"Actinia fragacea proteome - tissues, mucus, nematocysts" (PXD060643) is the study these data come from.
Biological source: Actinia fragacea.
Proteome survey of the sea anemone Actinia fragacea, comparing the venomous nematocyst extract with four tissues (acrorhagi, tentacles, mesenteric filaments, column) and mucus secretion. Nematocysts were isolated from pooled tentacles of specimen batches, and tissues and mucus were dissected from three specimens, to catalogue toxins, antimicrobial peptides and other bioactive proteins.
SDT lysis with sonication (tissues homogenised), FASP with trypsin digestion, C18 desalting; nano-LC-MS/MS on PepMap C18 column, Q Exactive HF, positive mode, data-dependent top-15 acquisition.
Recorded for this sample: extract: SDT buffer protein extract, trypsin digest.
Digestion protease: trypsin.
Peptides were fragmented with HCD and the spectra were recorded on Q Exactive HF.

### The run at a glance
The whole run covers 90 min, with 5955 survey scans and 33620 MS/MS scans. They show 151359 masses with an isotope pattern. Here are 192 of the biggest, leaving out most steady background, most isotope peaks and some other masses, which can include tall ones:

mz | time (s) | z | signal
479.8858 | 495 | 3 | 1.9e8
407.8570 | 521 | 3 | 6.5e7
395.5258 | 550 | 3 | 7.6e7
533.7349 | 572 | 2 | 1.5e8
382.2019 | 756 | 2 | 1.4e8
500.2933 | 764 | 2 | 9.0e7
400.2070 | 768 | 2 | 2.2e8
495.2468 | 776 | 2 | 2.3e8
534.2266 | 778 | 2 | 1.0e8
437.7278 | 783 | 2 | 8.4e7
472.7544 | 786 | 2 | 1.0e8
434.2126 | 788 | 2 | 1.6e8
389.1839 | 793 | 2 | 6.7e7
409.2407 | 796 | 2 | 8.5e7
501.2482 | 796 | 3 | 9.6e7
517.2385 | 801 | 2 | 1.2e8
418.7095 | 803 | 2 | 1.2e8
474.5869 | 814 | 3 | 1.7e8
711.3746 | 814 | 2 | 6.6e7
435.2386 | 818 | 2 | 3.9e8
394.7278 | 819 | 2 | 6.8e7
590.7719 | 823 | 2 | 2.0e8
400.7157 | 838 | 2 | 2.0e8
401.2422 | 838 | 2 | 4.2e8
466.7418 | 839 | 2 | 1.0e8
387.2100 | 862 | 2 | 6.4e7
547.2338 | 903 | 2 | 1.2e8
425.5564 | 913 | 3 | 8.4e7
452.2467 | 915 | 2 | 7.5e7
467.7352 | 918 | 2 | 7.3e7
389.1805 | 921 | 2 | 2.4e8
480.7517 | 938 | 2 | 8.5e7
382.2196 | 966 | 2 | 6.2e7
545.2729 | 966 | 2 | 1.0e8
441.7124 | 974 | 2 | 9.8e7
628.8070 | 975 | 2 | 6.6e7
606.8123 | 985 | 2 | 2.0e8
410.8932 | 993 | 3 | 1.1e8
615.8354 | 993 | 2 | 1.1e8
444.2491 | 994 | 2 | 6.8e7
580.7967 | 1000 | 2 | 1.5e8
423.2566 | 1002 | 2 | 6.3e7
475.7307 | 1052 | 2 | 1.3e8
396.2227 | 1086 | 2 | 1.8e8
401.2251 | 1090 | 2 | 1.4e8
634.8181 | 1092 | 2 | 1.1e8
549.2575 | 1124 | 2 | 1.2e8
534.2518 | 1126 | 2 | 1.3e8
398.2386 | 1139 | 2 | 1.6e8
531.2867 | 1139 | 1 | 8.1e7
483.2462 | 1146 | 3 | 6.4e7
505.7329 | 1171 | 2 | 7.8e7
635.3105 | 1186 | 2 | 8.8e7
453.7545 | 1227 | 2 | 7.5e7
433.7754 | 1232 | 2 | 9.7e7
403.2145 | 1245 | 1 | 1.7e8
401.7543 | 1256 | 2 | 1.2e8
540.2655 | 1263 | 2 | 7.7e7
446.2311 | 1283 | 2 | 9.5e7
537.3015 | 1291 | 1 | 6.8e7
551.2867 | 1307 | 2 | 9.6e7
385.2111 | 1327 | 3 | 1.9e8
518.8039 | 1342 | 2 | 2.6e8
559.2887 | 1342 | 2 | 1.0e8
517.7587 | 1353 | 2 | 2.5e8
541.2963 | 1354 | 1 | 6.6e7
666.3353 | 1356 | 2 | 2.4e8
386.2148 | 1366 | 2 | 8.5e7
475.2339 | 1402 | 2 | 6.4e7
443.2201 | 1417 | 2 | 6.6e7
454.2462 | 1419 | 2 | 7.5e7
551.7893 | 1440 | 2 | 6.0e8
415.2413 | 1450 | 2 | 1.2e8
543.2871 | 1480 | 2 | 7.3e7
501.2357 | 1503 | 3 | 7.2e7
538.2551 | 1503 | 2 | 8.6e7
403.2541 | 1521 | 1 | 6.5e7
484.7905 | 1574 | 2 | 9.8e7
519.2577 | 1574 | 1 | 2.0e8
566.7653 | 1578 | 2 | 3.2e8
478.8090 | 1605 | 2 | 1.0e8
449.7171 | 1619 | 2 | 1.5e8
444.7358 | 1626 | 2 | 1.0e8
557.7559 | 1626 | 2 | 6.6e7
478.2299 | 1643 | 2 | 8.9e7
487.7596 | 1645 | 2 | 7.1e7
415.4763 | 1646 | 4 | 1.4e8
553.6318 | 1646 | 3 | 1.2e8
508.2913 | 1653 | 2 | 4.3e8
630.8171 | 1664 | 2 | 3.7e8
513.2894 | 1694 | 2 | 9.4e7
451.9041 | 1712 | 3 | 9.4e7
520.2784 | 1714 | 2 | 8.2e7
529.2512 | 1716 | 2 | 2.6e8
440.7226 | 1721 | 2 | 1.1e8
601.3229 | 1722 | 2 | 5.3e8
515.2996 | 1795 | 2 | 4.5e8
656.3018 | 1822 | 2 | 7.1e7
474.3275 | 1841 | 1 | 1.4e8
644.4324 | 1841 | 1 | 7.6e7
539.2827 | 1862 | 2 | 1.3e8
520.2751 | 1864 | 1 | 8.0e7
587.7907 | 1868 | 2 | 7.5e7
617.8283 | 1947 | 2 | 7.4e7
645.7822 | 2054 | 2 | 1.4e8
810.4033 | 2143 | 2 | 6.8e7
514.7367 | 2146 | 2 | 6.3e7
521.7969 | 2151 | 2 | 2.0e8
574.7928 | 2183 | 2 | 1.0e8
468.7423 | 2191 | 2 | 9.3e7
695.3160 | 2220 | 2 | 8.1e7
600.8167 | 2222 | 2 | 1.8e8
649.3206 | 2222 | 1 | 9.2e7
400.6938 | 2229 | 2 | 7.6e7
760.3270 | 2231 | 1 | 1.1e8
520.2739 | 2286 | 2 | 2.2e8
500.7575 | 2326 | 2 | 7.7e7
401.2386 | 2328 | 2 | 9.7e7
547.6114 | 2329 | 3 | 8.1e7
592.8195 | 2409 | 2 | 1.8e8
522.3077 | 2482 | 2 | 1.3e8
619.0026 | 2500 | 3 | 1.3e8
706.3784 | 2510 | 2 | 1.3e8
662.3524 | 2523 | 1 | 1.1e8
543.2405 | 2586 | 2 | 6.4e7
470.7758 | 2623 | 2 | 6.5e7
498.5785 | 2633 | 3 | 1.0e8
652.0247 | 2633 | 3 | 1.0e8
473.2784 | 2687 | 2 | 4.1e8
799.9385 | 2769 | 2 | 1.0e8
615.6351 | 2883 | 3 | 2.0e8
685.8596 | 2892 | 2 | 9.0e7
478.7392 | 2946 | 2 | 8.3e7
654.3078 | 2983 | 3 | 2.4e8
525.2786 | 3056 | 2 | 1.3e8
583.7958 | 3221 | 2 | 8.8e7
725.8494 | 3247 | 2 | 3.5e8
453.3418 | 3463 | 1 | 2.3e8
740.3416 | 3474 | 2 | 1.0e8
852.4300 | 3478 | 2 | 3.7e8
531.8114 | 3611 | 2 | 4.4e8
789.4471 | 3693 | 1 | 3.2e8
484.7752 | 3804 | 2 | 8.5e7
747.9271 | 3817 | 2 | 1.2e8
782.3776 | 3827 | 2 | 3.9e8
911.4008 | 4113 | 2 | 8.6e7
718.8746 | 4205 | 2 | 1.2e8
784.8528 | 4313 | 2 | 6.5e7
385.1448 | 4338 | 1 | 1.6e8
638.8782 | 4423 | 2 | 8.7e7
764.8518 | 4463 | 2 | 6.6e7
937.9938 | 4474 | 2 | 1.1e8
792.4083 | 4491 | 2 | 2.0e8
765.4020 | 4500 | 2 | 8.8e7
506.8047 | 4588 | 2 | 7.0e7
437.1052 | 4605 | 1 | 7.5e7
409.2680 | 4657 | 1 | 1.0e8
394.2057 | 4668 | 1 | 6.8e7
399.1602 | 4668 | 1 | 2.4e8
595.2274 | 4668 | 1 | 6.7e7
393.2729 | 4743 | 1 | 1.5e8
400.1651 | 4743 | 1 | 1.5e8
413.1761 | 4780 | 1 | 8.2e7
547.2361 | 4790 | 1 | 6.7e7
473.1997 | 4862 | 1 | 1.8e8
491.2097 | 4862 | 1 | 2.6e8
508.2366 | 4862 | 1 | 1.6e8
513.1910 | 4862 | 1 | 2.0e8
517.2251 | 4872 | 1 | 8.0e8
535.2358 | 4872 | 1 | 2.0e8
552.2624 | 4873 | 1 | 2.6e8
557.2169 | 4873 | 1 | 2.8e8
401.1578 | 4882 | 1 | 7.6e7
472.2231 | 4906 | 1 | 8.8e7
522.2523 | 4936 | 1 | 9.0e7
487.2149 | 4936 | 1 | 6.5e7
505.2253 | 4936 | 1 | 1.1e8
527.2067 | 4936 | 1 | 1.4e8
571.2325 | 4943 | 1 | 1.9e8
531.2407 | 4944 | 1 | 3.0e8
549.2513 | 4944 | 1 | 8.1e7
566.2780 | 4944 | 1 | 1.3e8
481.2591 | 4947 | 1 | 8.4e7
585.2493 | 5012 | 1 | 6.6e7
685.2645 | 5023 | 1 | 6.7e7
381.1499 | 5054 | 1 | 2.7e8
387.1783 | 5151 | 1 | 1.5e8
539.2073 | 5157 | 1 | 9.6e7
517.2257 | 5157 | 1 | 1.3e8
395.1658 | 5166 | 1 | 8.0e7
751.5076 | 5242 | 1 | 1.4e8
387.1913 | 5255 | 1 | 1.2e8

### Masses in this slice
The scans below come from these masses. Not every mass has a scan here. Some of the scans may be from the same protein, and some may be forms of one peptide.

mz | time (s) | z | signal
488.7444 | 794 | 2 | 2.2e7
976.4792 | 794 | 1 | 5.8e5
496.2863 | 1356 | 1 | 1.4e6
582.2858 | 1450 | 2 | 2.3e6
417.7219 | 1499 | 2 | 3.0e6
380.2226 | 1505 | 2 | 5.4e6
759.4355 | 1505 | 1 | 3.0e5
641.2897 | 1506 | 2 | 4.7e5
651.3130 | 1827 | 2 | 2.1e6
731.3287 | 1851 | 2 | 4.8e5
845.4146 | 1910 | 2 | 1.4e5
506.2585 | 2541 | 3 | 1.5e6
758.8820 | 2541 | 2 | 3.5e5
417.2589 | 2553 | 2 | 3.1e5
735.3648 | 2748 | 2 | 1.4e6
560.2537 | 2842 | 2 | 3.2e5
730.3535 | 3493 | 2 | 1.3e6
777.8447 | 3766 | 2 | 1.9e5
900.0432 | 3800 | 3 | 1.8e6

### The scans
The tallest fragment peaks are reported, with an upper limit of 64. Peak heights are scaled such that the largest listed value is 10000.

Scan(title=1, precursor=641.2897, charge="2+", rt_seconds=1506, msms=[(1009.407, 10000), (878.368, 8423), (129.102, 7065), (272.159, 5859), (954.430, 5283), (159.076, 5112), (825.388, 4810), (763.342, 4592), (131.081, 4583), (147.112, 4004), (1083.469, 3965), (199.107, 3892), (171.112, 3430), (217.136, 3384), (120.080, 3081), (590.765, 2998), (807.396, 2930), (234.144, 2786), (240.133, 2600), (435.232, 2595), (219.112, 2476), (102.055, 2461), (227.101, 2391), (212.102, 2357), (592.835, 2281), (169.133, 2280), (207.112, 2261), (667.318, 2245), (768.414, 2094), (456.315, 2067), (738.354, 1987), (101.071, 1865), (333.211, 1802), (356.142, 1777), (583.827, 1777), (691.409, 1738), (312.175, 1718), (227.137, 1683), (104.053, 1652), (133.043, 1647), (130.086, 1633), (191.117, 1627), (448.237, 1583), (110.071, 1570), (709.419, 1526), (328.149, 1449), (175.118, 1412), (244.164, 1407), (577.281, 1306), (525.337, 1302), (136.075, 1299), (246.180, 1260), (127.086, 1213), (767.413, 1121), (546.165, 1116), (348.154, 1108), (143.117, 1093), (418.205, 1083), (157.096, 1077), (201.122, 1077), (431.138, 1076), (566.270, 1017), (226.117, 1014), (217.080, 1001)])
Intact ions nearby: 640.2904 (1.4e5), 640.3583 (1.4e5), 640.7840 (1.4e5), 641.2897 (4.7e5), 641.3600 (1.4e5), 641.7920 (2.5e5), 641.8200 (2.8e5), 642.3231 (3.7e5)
Peptide matches:
  SAIMDGEEDVSK with an M+1 precursor (0.99)
Protein: Uncharacterized protein LOC116308215 (LOC116308215, A0A6P8J463, Actinia tenebrosa)
Peak assignments:
147.112 y1
234.144 y2
333.211 y3
448.237 y4
577.281 y5
763.342 y7
878.368 y8
1009.407 y9
159.076 b2
272.159 b3
129.102 y1-H2O
130.086 y1-NH3
131.081 a2
244.164 a3
431.138 internal DGEE
102.055 immonium E
104.053 immonium M

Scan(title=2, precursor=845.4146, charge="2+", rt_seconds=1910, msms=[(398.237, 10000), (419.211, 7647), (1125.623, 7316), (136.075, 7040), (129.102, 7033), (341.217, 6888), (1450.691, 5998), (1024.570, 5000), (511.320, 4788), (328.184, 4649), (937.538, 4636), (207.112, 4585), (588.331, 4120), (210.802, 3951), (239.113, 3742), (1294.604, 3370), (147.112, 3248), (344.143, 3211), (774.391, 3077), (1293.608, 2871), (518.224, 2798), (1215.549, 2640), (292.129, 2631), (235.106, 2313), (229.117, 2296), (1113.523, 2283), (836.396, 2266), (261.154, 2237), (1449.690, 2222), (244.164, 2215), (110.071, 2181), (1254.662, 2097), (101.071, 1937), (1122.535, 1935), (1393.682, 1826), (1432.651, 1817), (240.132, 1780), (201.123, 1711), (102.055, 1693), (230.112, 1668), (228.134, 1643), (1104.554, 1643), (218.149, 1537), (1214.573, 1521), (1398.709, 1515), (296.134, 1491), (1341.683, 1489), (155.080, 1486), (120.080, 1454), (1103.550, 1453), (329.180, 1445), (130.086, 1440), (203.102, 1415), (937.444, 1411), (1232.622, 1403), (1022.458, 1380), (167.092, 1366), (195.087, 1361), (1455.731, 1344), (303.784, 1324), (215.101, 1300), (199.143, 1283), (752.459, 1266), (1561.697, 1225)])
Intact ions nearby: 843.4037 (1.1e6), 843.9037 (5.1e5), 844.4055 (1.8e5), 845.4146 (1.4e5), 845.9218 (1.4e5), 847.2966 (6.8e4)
Peptide matches:
  YAGGSETSGQQILGPPK (0.90)
Protein: NSFL1 cofactor p47-like (LOC116308623, A0A6P8JB93, Actinia tenebrosa)
Peak assignments:
147.112 y1
244.164 y2
341.217 y3
398.237 y4
511.320 y5
752.459 y7
937.538 y9
1024.570 y10
1125.623 y11
1254.662 y12
1341.683 y13
1398.709 y14
1455.731 y15
235.106 b2
292.129 b3
129.102 y1-H2O
130.086 y1-NH3
207.112 a2
101.071 immonium Q
102.055 immonium E
136.075 immonium Y

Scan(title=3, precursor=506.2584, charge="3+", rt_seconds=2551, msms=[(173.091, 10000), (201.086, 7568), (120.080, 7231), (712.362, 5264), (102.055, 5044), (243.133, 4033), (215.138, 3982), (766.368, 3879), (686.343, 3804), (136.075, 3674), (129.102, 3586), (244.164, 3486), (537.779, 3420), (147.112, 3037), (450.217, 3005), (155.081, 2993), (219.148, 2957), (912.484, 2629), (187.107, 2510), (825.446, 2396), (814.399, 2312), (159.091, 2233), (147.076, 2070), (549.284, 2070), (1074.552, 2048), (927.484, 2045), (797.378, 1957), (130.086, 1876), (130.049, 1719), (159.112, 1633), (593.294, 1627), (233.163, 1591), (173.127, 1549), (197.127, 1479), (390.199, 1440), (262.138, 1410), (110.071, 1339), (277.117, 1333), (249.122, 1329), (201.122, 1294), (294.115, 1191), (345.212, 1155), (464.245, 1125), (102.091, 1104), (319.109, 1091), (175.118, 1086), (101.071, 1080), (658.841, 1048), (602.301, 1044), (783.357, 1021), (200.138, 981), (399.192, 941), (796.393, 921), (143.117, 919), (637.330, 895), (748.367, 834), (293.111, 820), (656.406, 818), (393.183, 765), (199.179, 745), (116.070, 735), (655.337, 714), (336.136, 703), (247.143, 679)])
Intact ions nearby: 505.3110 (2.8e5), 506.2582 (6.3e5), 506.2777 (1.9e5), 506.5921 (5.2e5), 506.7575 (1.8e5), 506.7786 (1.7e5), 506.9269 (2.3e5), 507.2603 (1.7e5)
Peptide matches:
  AELEFLQHVSTDK (0.99)
Protein: Thimet oligopeptidase-like (LOC116297513, A0A6P8HZ08, Actinia tenebrosa)
Peak assignments:
147.112 y1
262.138 y2
450.217 y4
549.284 y5
686.343 y6
814.399 y7
927.484 y8
464.245 y8^2
1074.552 y9
537.779 y9^2
602.301 y10^2
658.841 y11^2
201.086 b2
129.102 y1-H2O
130.086 y1-NH3
796.393 y7-H2O
797.378 y7-NH3
399.192 y7-NH3^2
593.294 y10-H2O^2
173.091 a2
159.112 internal VS-CO
187.107 internal VS
215.138 internal EL-CO
243.133 internal EL
249.122 internal EF-CO
277.117 internal EF
390.199 internal LEF
101.071 immonium Q
102.055 immonium E
110.071 immonium H
120.080 immonium F

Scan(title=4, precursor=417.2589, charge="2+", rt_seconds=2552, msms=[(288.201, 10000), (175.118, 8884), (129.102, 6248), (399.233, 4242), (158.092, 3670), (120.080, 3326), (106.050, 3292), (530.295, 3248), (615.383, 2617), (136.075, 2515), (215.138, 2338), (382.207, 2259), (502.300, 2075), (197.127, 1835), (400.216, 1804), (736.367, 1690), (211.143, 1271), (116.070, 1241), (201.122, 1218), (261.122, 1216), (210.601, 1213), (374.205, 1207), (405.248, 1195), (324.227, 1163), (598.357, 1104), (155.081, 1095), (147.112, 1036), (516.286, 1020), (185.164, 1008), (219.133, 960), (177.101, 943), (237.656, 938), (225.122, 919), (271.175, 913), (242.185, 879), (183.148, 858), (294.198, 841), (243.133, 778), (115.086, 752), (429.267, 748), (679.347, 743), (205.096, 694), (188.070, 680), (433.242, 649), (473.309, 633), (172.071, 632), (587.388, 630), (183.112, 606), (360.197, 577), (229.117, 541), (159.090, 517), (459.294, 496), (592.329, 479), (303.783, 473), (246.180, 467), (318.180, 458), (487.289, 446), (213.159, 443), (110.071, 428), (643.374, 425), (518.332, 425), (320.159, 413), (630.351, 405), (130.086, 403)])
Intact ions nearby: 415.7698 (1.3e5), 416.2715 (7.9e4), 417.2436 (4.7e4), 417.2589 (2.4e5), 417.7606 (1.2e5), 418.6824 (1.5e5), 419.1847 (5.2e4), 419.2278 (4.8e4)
Peptide matches:
  LKYPLLS (0.95)
Protein: thioredoxin-dependent peroxiredoxin (LOC116302337, A0A6P8IL11, Actinia tenebrosa)
Peak assignments:
106.050 y1
219.133 y2
429.267 y4
592.329 y5
242.185 b2
405.248 b3
502.300 b4
615.383 b5
201.122 y2-H2O
598.357 b5-NH3
587.388 a5
136.075 immonium Y

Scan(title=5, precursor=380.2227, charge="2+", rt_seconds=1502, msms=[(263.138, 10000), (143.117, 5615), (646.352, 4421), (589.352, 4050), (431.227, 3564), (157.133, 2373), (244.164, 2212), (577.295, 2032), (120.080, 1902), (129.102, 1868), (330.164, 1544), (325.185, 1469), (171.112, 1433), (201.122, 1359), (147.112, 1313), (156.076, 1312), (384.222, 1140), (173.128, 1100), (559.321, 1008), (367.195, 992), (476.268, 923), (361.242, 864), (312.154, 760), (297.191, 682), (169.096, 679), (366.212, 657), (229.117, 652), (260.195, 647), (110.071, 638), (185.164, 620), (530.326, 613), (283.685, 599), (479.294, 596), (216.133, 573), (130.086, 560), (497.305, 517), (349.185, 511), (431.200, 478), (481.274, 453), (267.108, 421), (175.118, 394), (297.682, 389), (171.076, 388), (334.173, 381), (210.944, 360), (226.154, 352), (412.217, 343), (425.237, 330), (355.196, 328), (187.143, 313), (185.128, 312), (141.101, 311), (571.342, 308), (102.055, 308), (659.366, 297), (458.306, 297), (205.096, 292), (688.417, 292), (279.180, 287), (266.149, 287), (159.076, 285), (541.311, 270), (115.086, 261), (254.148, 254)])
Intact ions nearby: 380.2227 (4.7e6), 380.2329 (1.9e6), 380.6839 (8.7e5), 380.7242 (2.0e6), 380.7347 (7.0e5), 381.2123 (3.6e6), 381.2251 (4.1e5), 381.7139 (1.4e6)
Peptide matches:
  ISKPAPF (0.99)
Protein: thioredoxin-dependent peroxiredoxin (LOC116302337, A0A6P8IL11, Actinia tenebrosa)
Peak assignments:
263.138 y2
334.173 y3
431.227 y4
559.321 y5
646.352 y6
201.122 b2
497.305 b5
297.682 b6^2
479.294 b5-H2O
173.128 a2
266.149 internal PAP
297.191 internal KPA
384.222 internal SKPA
120.080 immonium F

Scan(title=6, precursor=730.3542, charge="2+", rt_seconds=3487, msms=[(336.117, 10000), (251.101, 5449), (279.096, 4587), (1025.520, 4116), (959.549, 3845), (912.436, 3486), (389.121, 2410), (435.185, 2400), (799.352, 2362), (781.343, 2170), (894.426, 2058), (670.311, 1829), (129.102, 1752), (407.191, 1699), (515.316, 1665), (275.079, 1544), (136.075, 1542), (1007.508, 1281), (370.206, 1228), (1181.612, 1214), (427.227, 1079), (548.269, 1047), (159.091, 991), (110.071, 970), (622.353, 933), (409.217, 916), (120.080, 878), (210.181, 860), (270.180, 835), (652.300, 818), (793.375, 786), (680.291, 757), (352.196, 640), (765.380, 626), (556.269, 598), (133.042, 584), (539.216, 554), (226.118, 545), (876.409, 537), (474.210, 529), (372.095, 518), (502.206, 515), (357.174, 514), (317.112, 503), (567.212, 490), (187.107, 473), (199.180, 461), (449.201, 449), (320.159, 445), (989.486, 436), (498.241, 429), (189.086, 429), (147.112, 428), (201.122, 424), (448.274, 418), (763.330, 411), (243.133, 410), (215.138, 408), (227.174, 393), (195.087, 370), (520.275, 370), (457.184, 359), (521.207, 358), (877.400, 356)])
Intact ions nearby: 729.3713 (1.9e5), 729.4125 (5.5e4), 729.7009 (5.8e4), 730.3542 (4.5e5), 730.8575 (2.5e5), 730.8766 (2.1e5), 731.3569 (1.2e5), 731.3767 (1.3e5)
Peptide matches:
  DYGVLLENEGHTL (0.99)
Protein: thioredoxin-dependent peroxiredoxin (LOC116302337, A0A6P8IL11, Actinia tenebrosa)
Peak assignments:
370.206 y3
427.227 y4
556.269 y5
670.311 y6
799.352 y7
912.436 y8
1025.520 y9
1181.612 y11
279.096 b2
336.117 b3
435.185 b4
548.269 b5
215.138 y2-H2O
352.196 y3-H2O
409.217 y4-H2O
652.300 y6-H2O
781.343 y7-H2O
894.426 y8-H2O
1007.508 y9-H2O
251.101 a2
407.191 a4
520.275 a5
195.087 internal GH
199.180 internal LL-CO
227.174 internal LL
243.133 internal LE
270.180 internal GVL
320.159 internal YGV
357.174 internal LEN
110.071 immonium H
136.075 immonium Y

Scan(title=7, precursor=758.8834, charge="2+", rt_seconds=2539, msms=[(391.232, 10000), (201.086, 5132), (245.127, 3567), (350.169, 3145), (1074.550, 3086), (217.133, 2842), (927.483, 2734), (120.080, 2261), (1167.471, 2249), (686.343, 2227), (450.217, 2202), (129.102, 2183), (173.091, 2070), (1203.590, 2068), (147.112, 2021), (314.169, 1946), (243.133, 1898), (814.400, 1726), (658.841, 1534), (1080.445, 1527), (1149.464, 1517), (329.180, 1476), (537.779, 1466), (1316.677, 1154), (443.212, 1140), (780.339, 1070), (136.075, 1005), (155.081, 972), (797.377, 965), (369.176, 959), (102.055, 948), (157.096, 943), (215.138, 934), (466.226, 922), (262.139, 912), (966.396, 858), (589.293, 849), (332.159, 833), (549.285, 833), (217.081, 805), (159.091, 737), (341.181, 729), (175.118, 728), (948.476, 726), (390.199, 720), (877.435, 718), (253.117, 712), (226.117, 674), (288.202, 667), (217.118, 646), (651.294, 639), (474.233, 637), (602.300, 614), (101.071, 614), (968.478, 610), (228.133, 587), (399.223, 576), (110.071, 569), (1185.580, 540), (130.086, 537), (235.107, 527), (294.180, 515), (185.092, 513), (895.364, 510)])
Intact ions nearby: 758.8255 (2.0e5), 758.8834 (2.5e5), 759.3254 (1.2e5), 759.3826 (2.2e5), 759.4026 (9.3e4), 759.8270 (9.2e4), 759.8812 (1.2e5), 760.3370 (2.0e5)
The same neutral mass as scan 3, at another charge and at about the same time. Shared peaks include scan 3's y5, y6, y7, y8, y9, y9^2, y10^2 and y11^2.
Peptide matches:
  AELEFLQHVSTDK (0.99)
Protein: Thimet oligopeptidase-like (LOC116297513, A0A6P8HZ08, Actinia tenebrosa)
Peak assignments:
147.112 y1
262.139 y2
450.217 y4
549.285 y5
686.343 y6
814.400 y7
927.483 y8
1074.550 y9
537.779 y9^2
1203.590 y10
602.300 y10^2
1316.677 y11
658.841 y11^2
201.086 b2
314.169 b3
443.212 b4
968.478 b8
129.102 y1-H2O
130.086 y1-NH3
797.377 y7-NH3
1185.580 y10-H2O
173.091 a2
215.138 internal EL-CO
217.081 internal TD
243.133 internal EL
390.199 internal LEF
101.071 immonium Q
102.055 immonium E
110.071 immonium H
120.080 immonium F

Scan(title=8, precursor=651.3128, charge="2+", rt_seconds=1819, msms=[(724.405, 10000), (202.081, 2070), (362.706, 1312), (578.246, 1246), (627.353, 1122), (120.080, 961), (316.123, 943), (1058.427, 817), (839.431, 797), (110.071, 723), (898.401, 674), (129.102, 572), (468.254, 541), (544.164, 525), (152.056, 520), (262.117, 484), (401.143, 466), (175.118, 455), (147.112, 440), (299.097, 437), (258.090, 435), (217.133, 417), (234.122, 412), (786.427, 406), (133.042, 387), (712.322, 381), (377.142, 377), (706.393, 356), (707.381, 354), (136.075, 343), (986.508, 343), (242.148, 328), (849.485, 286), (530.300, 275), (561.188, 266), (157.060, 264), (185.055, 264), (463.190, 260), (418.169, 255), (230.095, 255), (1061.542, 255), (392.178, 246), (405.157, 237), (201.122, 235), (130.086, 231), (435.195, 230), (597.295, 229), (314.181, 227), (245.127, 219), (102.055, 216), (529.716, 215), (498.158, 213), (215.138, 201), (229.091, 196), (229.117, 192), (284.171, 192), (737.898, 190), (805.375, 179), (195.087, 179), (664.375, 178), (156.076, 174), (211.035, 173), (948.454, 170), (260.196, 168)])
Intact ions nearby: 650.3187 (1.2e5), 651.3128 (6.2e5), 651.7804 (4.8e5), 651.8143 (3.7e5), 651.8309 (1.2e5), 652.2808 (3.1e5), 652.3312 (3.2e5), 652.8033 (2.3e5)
Peptide matches:
  SNNFDPPGGLQR (0.99)
Protein: Uncharacterized protein LOC116291996 (LOC116291996, A0A6P8HGW9, Actinia tenebrosa)
Peak assignments:
175.118 y1
530.300 y5
627.353 y6
314.181 y6^2
724.405 y7
362.706 y7^2
839.431 y8
986.508 y9
202.081 b2
316.123 b3
463.190 b4
707.381 y7-NH3
185.055 b2-NH3
299.097 b3-NH3
561.188 b5-NH3
435.195 a4
229.091 internal NN
234.122 internal NF-CO
242.148 internal LQ
262.117 internal NF
377.142 internal NFD
120.080 immonium F

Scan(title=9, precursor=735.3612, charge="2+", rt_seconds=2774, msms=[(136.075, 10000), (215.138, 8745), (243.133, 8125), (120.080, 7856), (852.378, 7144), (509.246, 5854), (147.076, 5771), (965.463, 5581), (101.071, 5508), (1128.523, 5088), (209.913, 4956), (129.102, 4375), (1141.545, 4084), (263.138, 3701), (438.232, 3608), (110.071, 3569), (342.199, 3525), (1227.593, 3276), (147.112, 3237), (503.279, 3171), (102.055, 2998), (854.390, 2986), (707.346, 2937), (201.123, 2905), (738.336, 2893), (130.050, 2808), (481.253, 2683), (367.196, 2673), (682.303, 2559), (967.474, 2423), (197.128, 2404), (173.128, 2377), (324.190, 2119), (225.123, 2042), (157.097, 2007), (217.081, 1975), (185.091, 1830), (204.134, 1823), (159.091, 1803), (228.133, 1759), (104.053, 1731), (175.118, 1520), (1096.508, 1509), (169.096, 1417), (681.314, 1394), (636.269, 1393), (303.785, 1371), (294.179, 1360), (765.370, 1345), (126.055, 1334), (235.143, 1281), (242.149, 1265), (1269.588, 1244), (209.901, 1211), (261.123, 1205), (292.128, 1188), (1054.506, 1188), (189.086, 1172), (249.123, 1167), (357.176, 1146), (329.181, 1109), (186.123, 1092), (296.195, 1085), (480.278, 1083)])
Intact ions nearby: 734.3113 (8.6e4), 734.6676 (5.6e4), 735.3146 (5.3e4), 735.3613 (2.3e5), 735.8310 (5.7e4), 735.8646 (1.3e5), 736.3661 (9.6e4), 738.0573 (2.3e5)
Peptide matches:
  SLQSSLTQYAESR (0.85)
Protein: Sorting nexin-5-like (LOC116303291, A0A6P8IP58, Actinia tenebrosa)
Peak assignments:
175.118 y1
854.390 y7
967.474 y8
1054.506 y9
1141.545 y10
1269.588 y11
201.123 b2
329.181 b3
173.128 a2
101.071 immonium Q
102.055 immonium E
136.075 immonium Y

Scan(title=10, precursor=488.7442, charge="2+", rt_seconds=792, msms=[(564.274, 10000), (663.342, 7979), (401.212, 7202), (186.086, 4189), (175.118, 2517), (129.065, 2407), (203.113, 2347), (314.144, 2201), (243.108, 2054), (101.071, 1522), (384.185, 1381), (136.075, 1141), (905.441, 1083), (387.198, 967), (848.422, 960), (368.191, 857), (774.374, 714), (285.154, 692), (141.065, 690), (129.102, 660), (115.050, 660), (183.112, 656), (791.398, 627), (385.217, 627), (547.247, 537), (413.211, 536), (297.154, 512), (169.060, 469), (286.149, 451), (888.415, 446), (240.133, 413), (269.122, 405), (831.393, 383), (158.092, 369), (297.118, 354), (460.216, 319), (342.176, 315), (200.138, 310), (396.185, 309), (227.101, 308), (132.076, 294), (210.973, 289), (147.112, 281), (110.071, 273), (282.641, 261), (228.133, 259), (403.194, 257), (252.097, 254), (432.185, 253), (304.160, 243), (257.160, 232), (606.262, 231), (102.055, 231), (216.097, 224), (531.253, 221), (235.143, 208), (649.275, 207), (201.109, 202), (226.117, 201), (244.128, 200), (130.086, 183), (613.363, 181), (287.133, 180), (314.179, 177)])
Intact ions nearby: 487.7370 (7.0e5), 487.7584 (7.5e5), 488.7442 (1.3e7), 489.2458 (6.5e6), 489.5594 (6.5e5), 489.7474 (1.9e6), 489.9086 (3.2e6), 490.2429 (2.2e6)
Peptide matches:
  AGGQVYPER (0.99)
Protein: thioredoxin-dependent peroxiredoxin (LOC116302337, A0A6P8IL11, Actinia tenebrosa)
Peak assignments:
175.118 y1
304.160 y2
401.212 y3
564.274 y4
282.641 y4^2
663.342 y5
791.398 y6
848.422 y7
905.441 y8
129.065 b2
186.086 b3
314.144 b4
413.211 b5
286.149 y2-H2O
287.133 y2-NH3
384.185 y3-NH3
547.247 y4-NH3
774.374 y6-NH3
387.198 y6-H2O^2
831.393 y7-NH3
888.415 y8-NH3
297.118 b4-NH3
396.185 b5-NH3
101.071 a2
158.092 a3
385.217 a5
115.050 internal GG
200.138 internal QV-CO
227.101 internal PE
228.133 internal QV
243.108 internal GGQ
285.154 internal GQV
342.176 internal GGQV
102.055 immonium E
136.075 immonium Y

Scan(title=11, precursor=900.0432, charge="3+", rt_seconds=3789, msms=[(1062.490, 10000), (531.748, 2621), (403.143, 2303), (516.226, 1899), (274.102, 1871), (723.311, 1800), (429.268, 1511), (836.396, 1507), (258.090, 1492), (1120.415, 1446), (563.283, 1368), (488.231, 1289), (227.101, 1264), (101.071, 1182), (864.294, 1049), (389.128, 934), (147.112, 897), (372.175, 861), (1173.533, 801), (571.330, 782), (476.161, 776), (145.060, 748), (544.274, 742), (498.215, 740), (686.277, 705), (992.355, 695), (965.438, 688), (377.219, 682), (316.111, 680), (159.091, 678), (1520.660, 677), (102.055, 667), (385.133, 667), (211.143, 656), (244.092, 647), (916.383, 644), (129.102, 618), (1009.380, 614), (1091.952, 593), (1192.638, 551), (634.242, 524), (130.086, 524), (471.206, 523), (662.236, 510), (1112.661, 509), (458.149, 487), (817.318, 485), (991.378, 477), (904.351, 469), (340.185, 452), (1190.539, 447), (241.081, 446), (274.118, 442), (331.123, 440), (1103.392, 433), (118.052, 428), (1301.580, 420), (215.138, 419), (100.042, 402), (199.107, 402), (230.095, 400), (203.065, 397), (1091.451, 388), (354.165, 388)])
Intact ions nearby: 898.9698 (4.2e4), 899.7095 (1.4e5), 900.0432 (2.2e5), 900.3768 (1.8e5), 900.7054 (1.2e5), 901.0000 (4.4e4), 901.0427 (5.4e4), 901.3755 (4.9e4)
Peptide matches:
  NDTEEAYNDITEMGASEM[+15.9949]SRFNR with an M+2 precursor (0.30)
  NDTEEAYNDITEM[+15.9949]GASEMSRFNR with an M+2 precursor (0.25)
Same sequence; the site is what is uncertain.
Protein: Sorting nexin-5-like (LOC116303291, A0A6P8IP58, Actinia tenebrosa), if the peptide is right
Peak assignments under the best match:
340.185 y5^2
1301.580 y11
331.123 b3
102.055 immonium E

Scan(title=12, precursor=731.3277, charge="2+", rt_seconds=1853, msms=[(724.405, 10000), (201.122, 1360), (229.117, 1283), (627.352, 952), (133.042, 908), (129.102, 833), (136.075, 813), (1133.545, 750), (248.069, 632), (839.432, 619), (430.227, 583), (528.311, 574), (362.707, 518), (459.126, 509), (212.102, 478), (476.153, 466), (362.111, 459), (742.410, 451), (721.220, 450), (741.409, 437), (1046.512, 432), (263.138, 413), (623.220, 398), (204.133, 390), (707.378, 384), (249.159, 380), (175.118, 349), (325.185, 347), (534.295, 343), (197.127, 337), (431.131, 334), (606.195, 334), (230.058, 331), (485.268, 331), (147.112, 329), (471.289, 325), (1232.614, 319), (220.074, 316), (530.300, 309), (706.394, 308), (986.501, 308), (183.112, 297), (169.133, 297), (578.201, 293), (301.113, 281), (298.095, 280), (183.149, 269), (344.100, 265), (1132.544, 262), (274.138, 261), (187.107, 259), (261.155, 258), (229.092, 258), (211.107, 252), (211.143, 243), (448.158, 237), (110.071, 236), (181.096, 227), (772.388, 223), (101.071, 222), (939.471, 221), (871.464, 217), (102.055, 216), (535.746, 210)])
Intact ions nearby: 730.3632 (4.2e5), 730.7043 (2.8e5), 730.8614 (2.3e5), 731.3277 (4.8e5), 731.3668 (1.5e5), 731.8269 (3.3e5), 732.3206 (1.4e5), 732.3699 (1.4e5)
Compared with scan 8, the neutral mass is about 160.03 Da heavier. The peaks in common include that scan's y1, y5, y6, y7, y7^2, y8 and y9. Shifted by that mass: that scan's b2 to 362.111 (b3 here), b3 to 476.153 (b4 here), b4 to 623.220 (b5 here).
Peptide matches:
  C[+57.0215]SNNFDPPGGLQR (0.99)
Protein: Uncharacterized protein LOC116291996 (LOC116291996, A0A6P8HGW9, Actinia tenebrosa)
Peak assignments:
175.118 y1
530.300 y5
627.352 y6
724.405 y7
362.707 y7^2
839.432 y8
986.501 y9
248.069 b2
362.111 b3
476.153 b4
623.220 b5
707.378 y7-NH3
230.058 b2-H2O
344.100 b3-H2O
459.126 b4-NH3
606.195 b5-NH3
721.220 b6-NH3
133.042 a1
220.074 a2
448.158 a4
212.102 internal PGG
229.092 internal NN
325.185 internal PGGL
101.071 immonium Q

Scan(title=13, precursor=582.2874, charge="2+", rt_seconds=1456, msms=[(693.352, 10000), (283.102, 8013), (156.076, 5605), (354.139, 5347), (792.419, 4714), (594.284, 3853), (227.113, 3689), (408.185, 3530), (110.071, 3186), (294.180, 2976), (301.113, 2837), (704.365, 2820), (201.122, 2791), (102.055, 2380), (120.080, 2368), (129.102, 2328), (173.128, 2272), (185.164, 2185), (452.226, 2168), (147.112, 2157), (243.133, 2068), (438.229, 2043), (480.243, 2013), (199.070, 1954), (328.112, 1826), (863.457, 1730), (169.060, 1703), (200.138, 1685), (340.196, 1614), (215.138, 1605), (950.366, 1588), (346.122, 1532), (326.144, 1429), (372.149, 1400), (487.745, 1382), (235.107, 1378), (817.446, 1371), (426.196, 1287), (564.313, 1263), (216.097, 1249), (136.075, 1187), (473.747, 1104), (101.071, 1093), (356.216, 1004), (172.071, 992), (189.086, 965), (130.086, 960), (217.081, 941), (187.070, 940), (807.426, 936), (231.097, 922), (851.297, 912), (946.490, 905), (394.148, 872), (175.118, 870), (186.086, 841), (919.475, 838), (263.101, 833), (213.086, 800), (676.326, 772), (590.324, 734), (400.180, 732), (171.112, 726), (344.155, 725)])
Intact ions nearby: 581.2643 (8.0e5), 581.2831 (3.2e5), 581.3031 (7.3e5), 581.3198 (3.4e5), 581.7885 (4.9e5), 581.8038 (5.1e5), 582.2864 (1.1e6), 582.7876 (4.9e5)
Peptide matches:
  EGNAVVNGEFK (0.99)
Protein: thioredoxin-dependent peroxiredoxin (LOC116302337, A0A6P8IL11, Actinia tenebrosa)
Peak assignments:
147.112 y1
294.180 y2
480.243 y4
594.284 y5
693.352 y6
792.419 y7
863.457 y8
187.070 b2
301.113 b3
372.149 b4
129.102 y1-H2O
130.086 y1-NH3
676.326 y6-NH3
169.060 b2-H2O
283.102 b3-H2O
354.139 b4-H2O
102.055 a1
344.155 a4
171.112 internal AV
172.071 internal GN
186.086 internal NA
400.180 internal VNGE
120.080 immonium F

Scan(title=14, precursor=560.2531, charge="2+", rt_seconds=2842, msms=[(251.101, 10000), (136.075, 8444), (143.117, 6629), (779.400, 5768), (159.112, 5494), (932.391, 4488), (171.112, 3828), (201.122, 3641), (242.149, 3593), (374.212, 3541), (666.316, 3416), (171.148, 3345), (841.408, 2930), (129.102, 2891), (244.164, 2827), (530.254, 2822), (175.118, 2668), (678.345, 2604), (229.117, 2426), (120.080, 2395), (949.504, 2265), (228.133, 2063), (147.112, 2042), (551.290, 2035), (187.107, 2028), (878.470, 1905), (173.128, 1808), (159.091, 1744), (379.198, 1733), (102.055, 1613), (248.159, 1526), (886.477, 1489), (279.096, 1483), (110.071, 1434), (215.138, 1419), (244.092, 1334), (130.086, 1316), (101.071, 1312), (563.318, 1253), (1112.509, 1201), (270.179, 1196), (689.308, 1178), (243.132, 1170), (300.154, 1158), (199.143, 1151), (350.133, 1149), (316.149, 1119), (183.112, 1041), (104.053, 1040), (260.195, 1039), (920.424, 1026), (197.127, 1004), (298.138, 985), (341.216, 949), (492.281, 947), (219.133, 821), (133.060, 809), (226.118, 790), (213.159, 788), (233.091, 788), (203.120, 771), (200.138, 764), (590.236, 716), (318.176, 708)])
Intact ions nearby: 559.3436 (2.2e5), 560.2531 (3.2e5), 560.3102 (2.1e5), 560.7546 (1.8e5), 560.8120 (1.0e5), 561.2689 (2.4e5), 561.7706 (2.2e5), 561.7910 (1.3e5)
Peptide matches:
  DYYDALMTK (0.98)
Protein: Uncharacterized protein LOC116293739 (LOC116293739, A0A6P8HWM3, Actinia tenebrosa)
Peak assignments:
147.112 y1
248.159 y2
379.198 y3
492.281 y4
563.318 y5
678.345 y6
841.408 y7
279.096 b2
129.102 y1-H2O
130.086 y1-NH3
251.101 a2
300.154 internal DAL
350.133 internal YDA
104.053 immonium M
136.075 immonium Y

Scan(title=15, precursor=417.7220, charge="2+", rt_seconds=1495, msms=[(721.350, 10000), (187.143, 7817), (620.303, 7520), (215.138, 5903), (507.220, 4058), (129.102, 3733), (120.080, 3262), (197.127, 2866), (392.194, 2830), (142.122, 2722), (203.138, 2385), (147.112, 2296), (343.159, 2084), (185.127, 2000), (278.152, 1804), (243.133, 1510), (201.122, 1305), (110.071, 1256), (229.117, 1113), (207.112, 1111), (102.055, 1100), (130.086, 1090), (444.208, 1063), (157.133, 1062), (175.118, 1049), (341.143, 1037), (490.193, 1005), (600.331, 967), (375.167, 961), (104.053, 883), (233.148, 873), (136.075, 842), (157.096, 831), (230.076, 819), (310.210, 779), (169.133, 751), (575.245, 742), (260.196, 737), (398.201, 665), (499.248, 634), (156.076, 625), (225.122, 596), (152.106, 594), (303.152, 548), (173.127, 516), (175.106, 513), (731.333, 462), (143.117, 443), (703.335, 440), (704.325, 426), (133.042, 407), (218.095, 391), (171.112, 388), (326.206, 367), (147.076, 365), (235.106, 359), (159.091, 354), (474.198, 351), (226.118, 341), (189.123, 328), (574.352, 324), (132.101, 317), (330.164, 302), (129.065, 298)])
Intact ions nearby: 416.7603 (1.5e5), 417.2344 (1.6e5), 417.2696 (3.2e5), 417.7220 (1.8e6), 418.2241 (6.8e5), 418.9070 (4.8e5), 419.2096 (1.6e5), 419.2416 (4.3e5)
Peptide matches:
  ITLDNMK (0.98)
Protein: Uncharacterized protein LOC116308215 (LOC116308215, A0A6P8J463, Actinia tenebrosa)
Peak assignments:
147.112 y1
278.152 y2
392.194 y3
507.220 y4
620.303 y5
721.350 y6
215.138 b2
129.102 y1-H2O
130.086 y1-NH3
375.167 y3-NH3
490.193 y4-NH3
703.335 y6-H2O
704.325 y6-NH3
197.127 b2-H2O
310.210 b3-H2O
187.143 a2
201.122 internal LD-CO
229.117 internal LD
230.076 internal DN
330.164 internal TLD
343.159 internal LDN
444.208 internal TLDN
474.198 internal LDNM
104.053 immonium M

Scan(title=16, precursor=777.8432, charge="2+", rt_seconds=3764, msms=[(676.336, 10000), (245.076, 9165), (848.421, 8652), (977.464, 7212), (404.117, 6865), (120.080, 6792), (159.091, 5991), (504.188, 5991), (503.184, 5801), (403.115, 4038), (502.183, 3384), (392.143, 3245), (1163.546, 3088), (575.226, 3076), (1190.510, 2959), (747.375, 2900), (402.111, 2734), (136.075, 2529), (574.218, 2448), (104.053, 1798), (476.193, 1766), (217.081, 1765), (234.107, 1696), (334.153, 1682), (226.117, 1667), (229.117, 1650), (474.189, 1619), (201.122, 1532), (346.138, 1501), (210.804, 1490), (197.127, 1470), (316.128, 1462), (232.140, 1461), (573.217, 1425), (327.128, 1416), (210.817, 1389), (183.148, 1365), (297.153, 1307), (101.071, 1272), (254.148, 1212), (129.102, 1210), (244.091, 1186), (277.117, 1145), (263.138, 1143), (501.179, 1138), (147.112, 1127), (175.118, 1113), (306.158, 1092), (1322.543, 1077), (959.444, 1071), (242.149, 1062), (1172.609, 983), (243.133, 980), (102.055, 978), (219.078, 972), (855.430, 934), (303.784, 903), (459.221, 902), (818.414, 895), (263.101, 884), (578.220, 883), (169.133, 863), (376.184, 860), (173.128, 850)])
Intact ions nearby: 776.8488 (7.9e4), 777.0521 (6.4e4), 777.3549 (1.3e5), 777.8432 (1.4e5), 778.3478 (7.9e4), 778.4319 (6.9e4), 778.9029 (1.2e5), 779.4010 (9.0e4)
Peptide matches:
  DEFWETAPAFEGR (0.99)
Protein: Ubiquitin domain-containing protein 1-like (LOC116305466, A0A6P8IW42, Actinia tenebrosa)
Peak assignments:
175.118 y1
232.140 y2
676.336 y6
747.375 y7
848.421 y8
977.464 y9
1163.546 y10
245.076 b2
392.143 b3
578.220 b4
217.081 a2
277.117 internal EF
306.158 internal FW-CO
316.128 internal WE
334.153 internal FW
102.055 immonium E
120.080 immonium F
159.091 immonium W

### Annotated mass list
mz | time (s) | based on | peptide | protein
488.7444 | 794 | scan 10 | AGGQVYPER | thioredoxin-dependent peroxiredoxin (A0A6P8IL11)
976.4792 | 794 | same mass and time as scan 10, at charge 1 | AGGQVYPER | thioredoxin-dependent peroxiredoxin (A0A6P8IL11)
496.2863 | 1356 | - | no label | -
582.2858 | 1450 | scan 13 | EGNAVVNGEFK | thioredoxin-dependent peroxiredoxin (A0A6P8IL11)
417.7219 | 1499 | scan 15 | ITLDNMK | Uncharacterized protein LOC116308215 (A0A6P8J463)
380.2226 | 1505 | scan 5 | ISKPAPF | thioredoxin-dependent peroxiredoxin (A0A6P8IL11)
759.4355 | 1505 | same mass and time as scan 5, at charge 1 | ISKPAPF | thioredoxin-dependent peroxiredoxin (A0A6P8IL11)
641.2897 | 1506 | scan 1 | SAIMDGEEDVSK with an M+1 precursor | Uncharacterized protein LOC116308215 (A0A6P8J463)
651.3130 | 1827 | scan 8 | SNNFDPPGGLQR | Uncharacterized protein LOC116291996 (A0A6P8HGW9)
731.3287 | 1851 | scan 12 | C[+57.0215]SNNFDPPGGLQR | Uncharacterized protein LOC116291996 (A0A6P8HGW9)
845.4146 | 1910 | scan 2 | YAGGSETSGQQILGPPK | NSFL1 cofactor p47-like (A0A6P8JB93)
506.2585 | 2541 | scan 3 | AELEFLQHVSTDK | Thimet oligopeptidase-like (A0A6P8HZ08)
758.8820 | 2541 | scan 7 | AELEFLQHVSTDK | Thimet oligopeptidase-like (A0A6P8HZ08)
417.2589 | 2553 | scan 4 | LKYPLLS | thioredoxin-dependent peroxiredoxin (A0A6P8IL11)
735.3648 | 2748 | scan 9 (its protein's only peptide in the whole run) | SLQSSLTQYAESR | Sorting nexin-5-like (A0A6P8IP58) (rests on one peptide)
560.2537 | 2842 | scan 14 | DYYDALMTK | Uncharacterized protein LOC116293739 (A0A6P8HWM3)
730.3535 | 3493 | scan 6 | DYGVLLENEGHTL | thioredoxin-dependent peroxiredoxin (A0A6P8IL11)
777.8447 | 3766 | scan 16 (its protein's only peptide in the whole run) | DEFWETAPAFEGR | Ubiquitin domain-containing protein 1-like (A0A6P8IW42) (rests on one peptide)
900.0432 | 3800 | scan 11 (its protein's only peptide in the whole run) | NDTEEAYNDITEMGASEM[+15.9949]SRFNR with an M+2 precursor (only a guess) | Sorting nexin-5-like (A0A6P8IP58), if the peptide is right (rests on one peptide)

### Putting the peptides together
- Scans 1 and 15: 2 peptides of Uncharacterized protein LOC116308215 (LOC116308215, A0A6P8J463, Actinia tenebrosa). These scans cover residues 451-457 and 487-498 of its 579 residues.
- Scans 4, 5, 6, 10 and 13: 5 peptides of thioredoxin-dependent peroxiredoxin (LOC116302337, A0A6P8IL11, Actinia tenebrosa). These scans cover residues 43-51, 66-72, 74-84, 157-163 and 172-184 of its 262 residues.
- Scans 8 and 12: 2 peptides of Uncharacterized protein LOC116291996 (LOC116291996, A0A6P8HGW9, Actinia tenebrosa). These scans cover residues 42-54 of its 382 residues.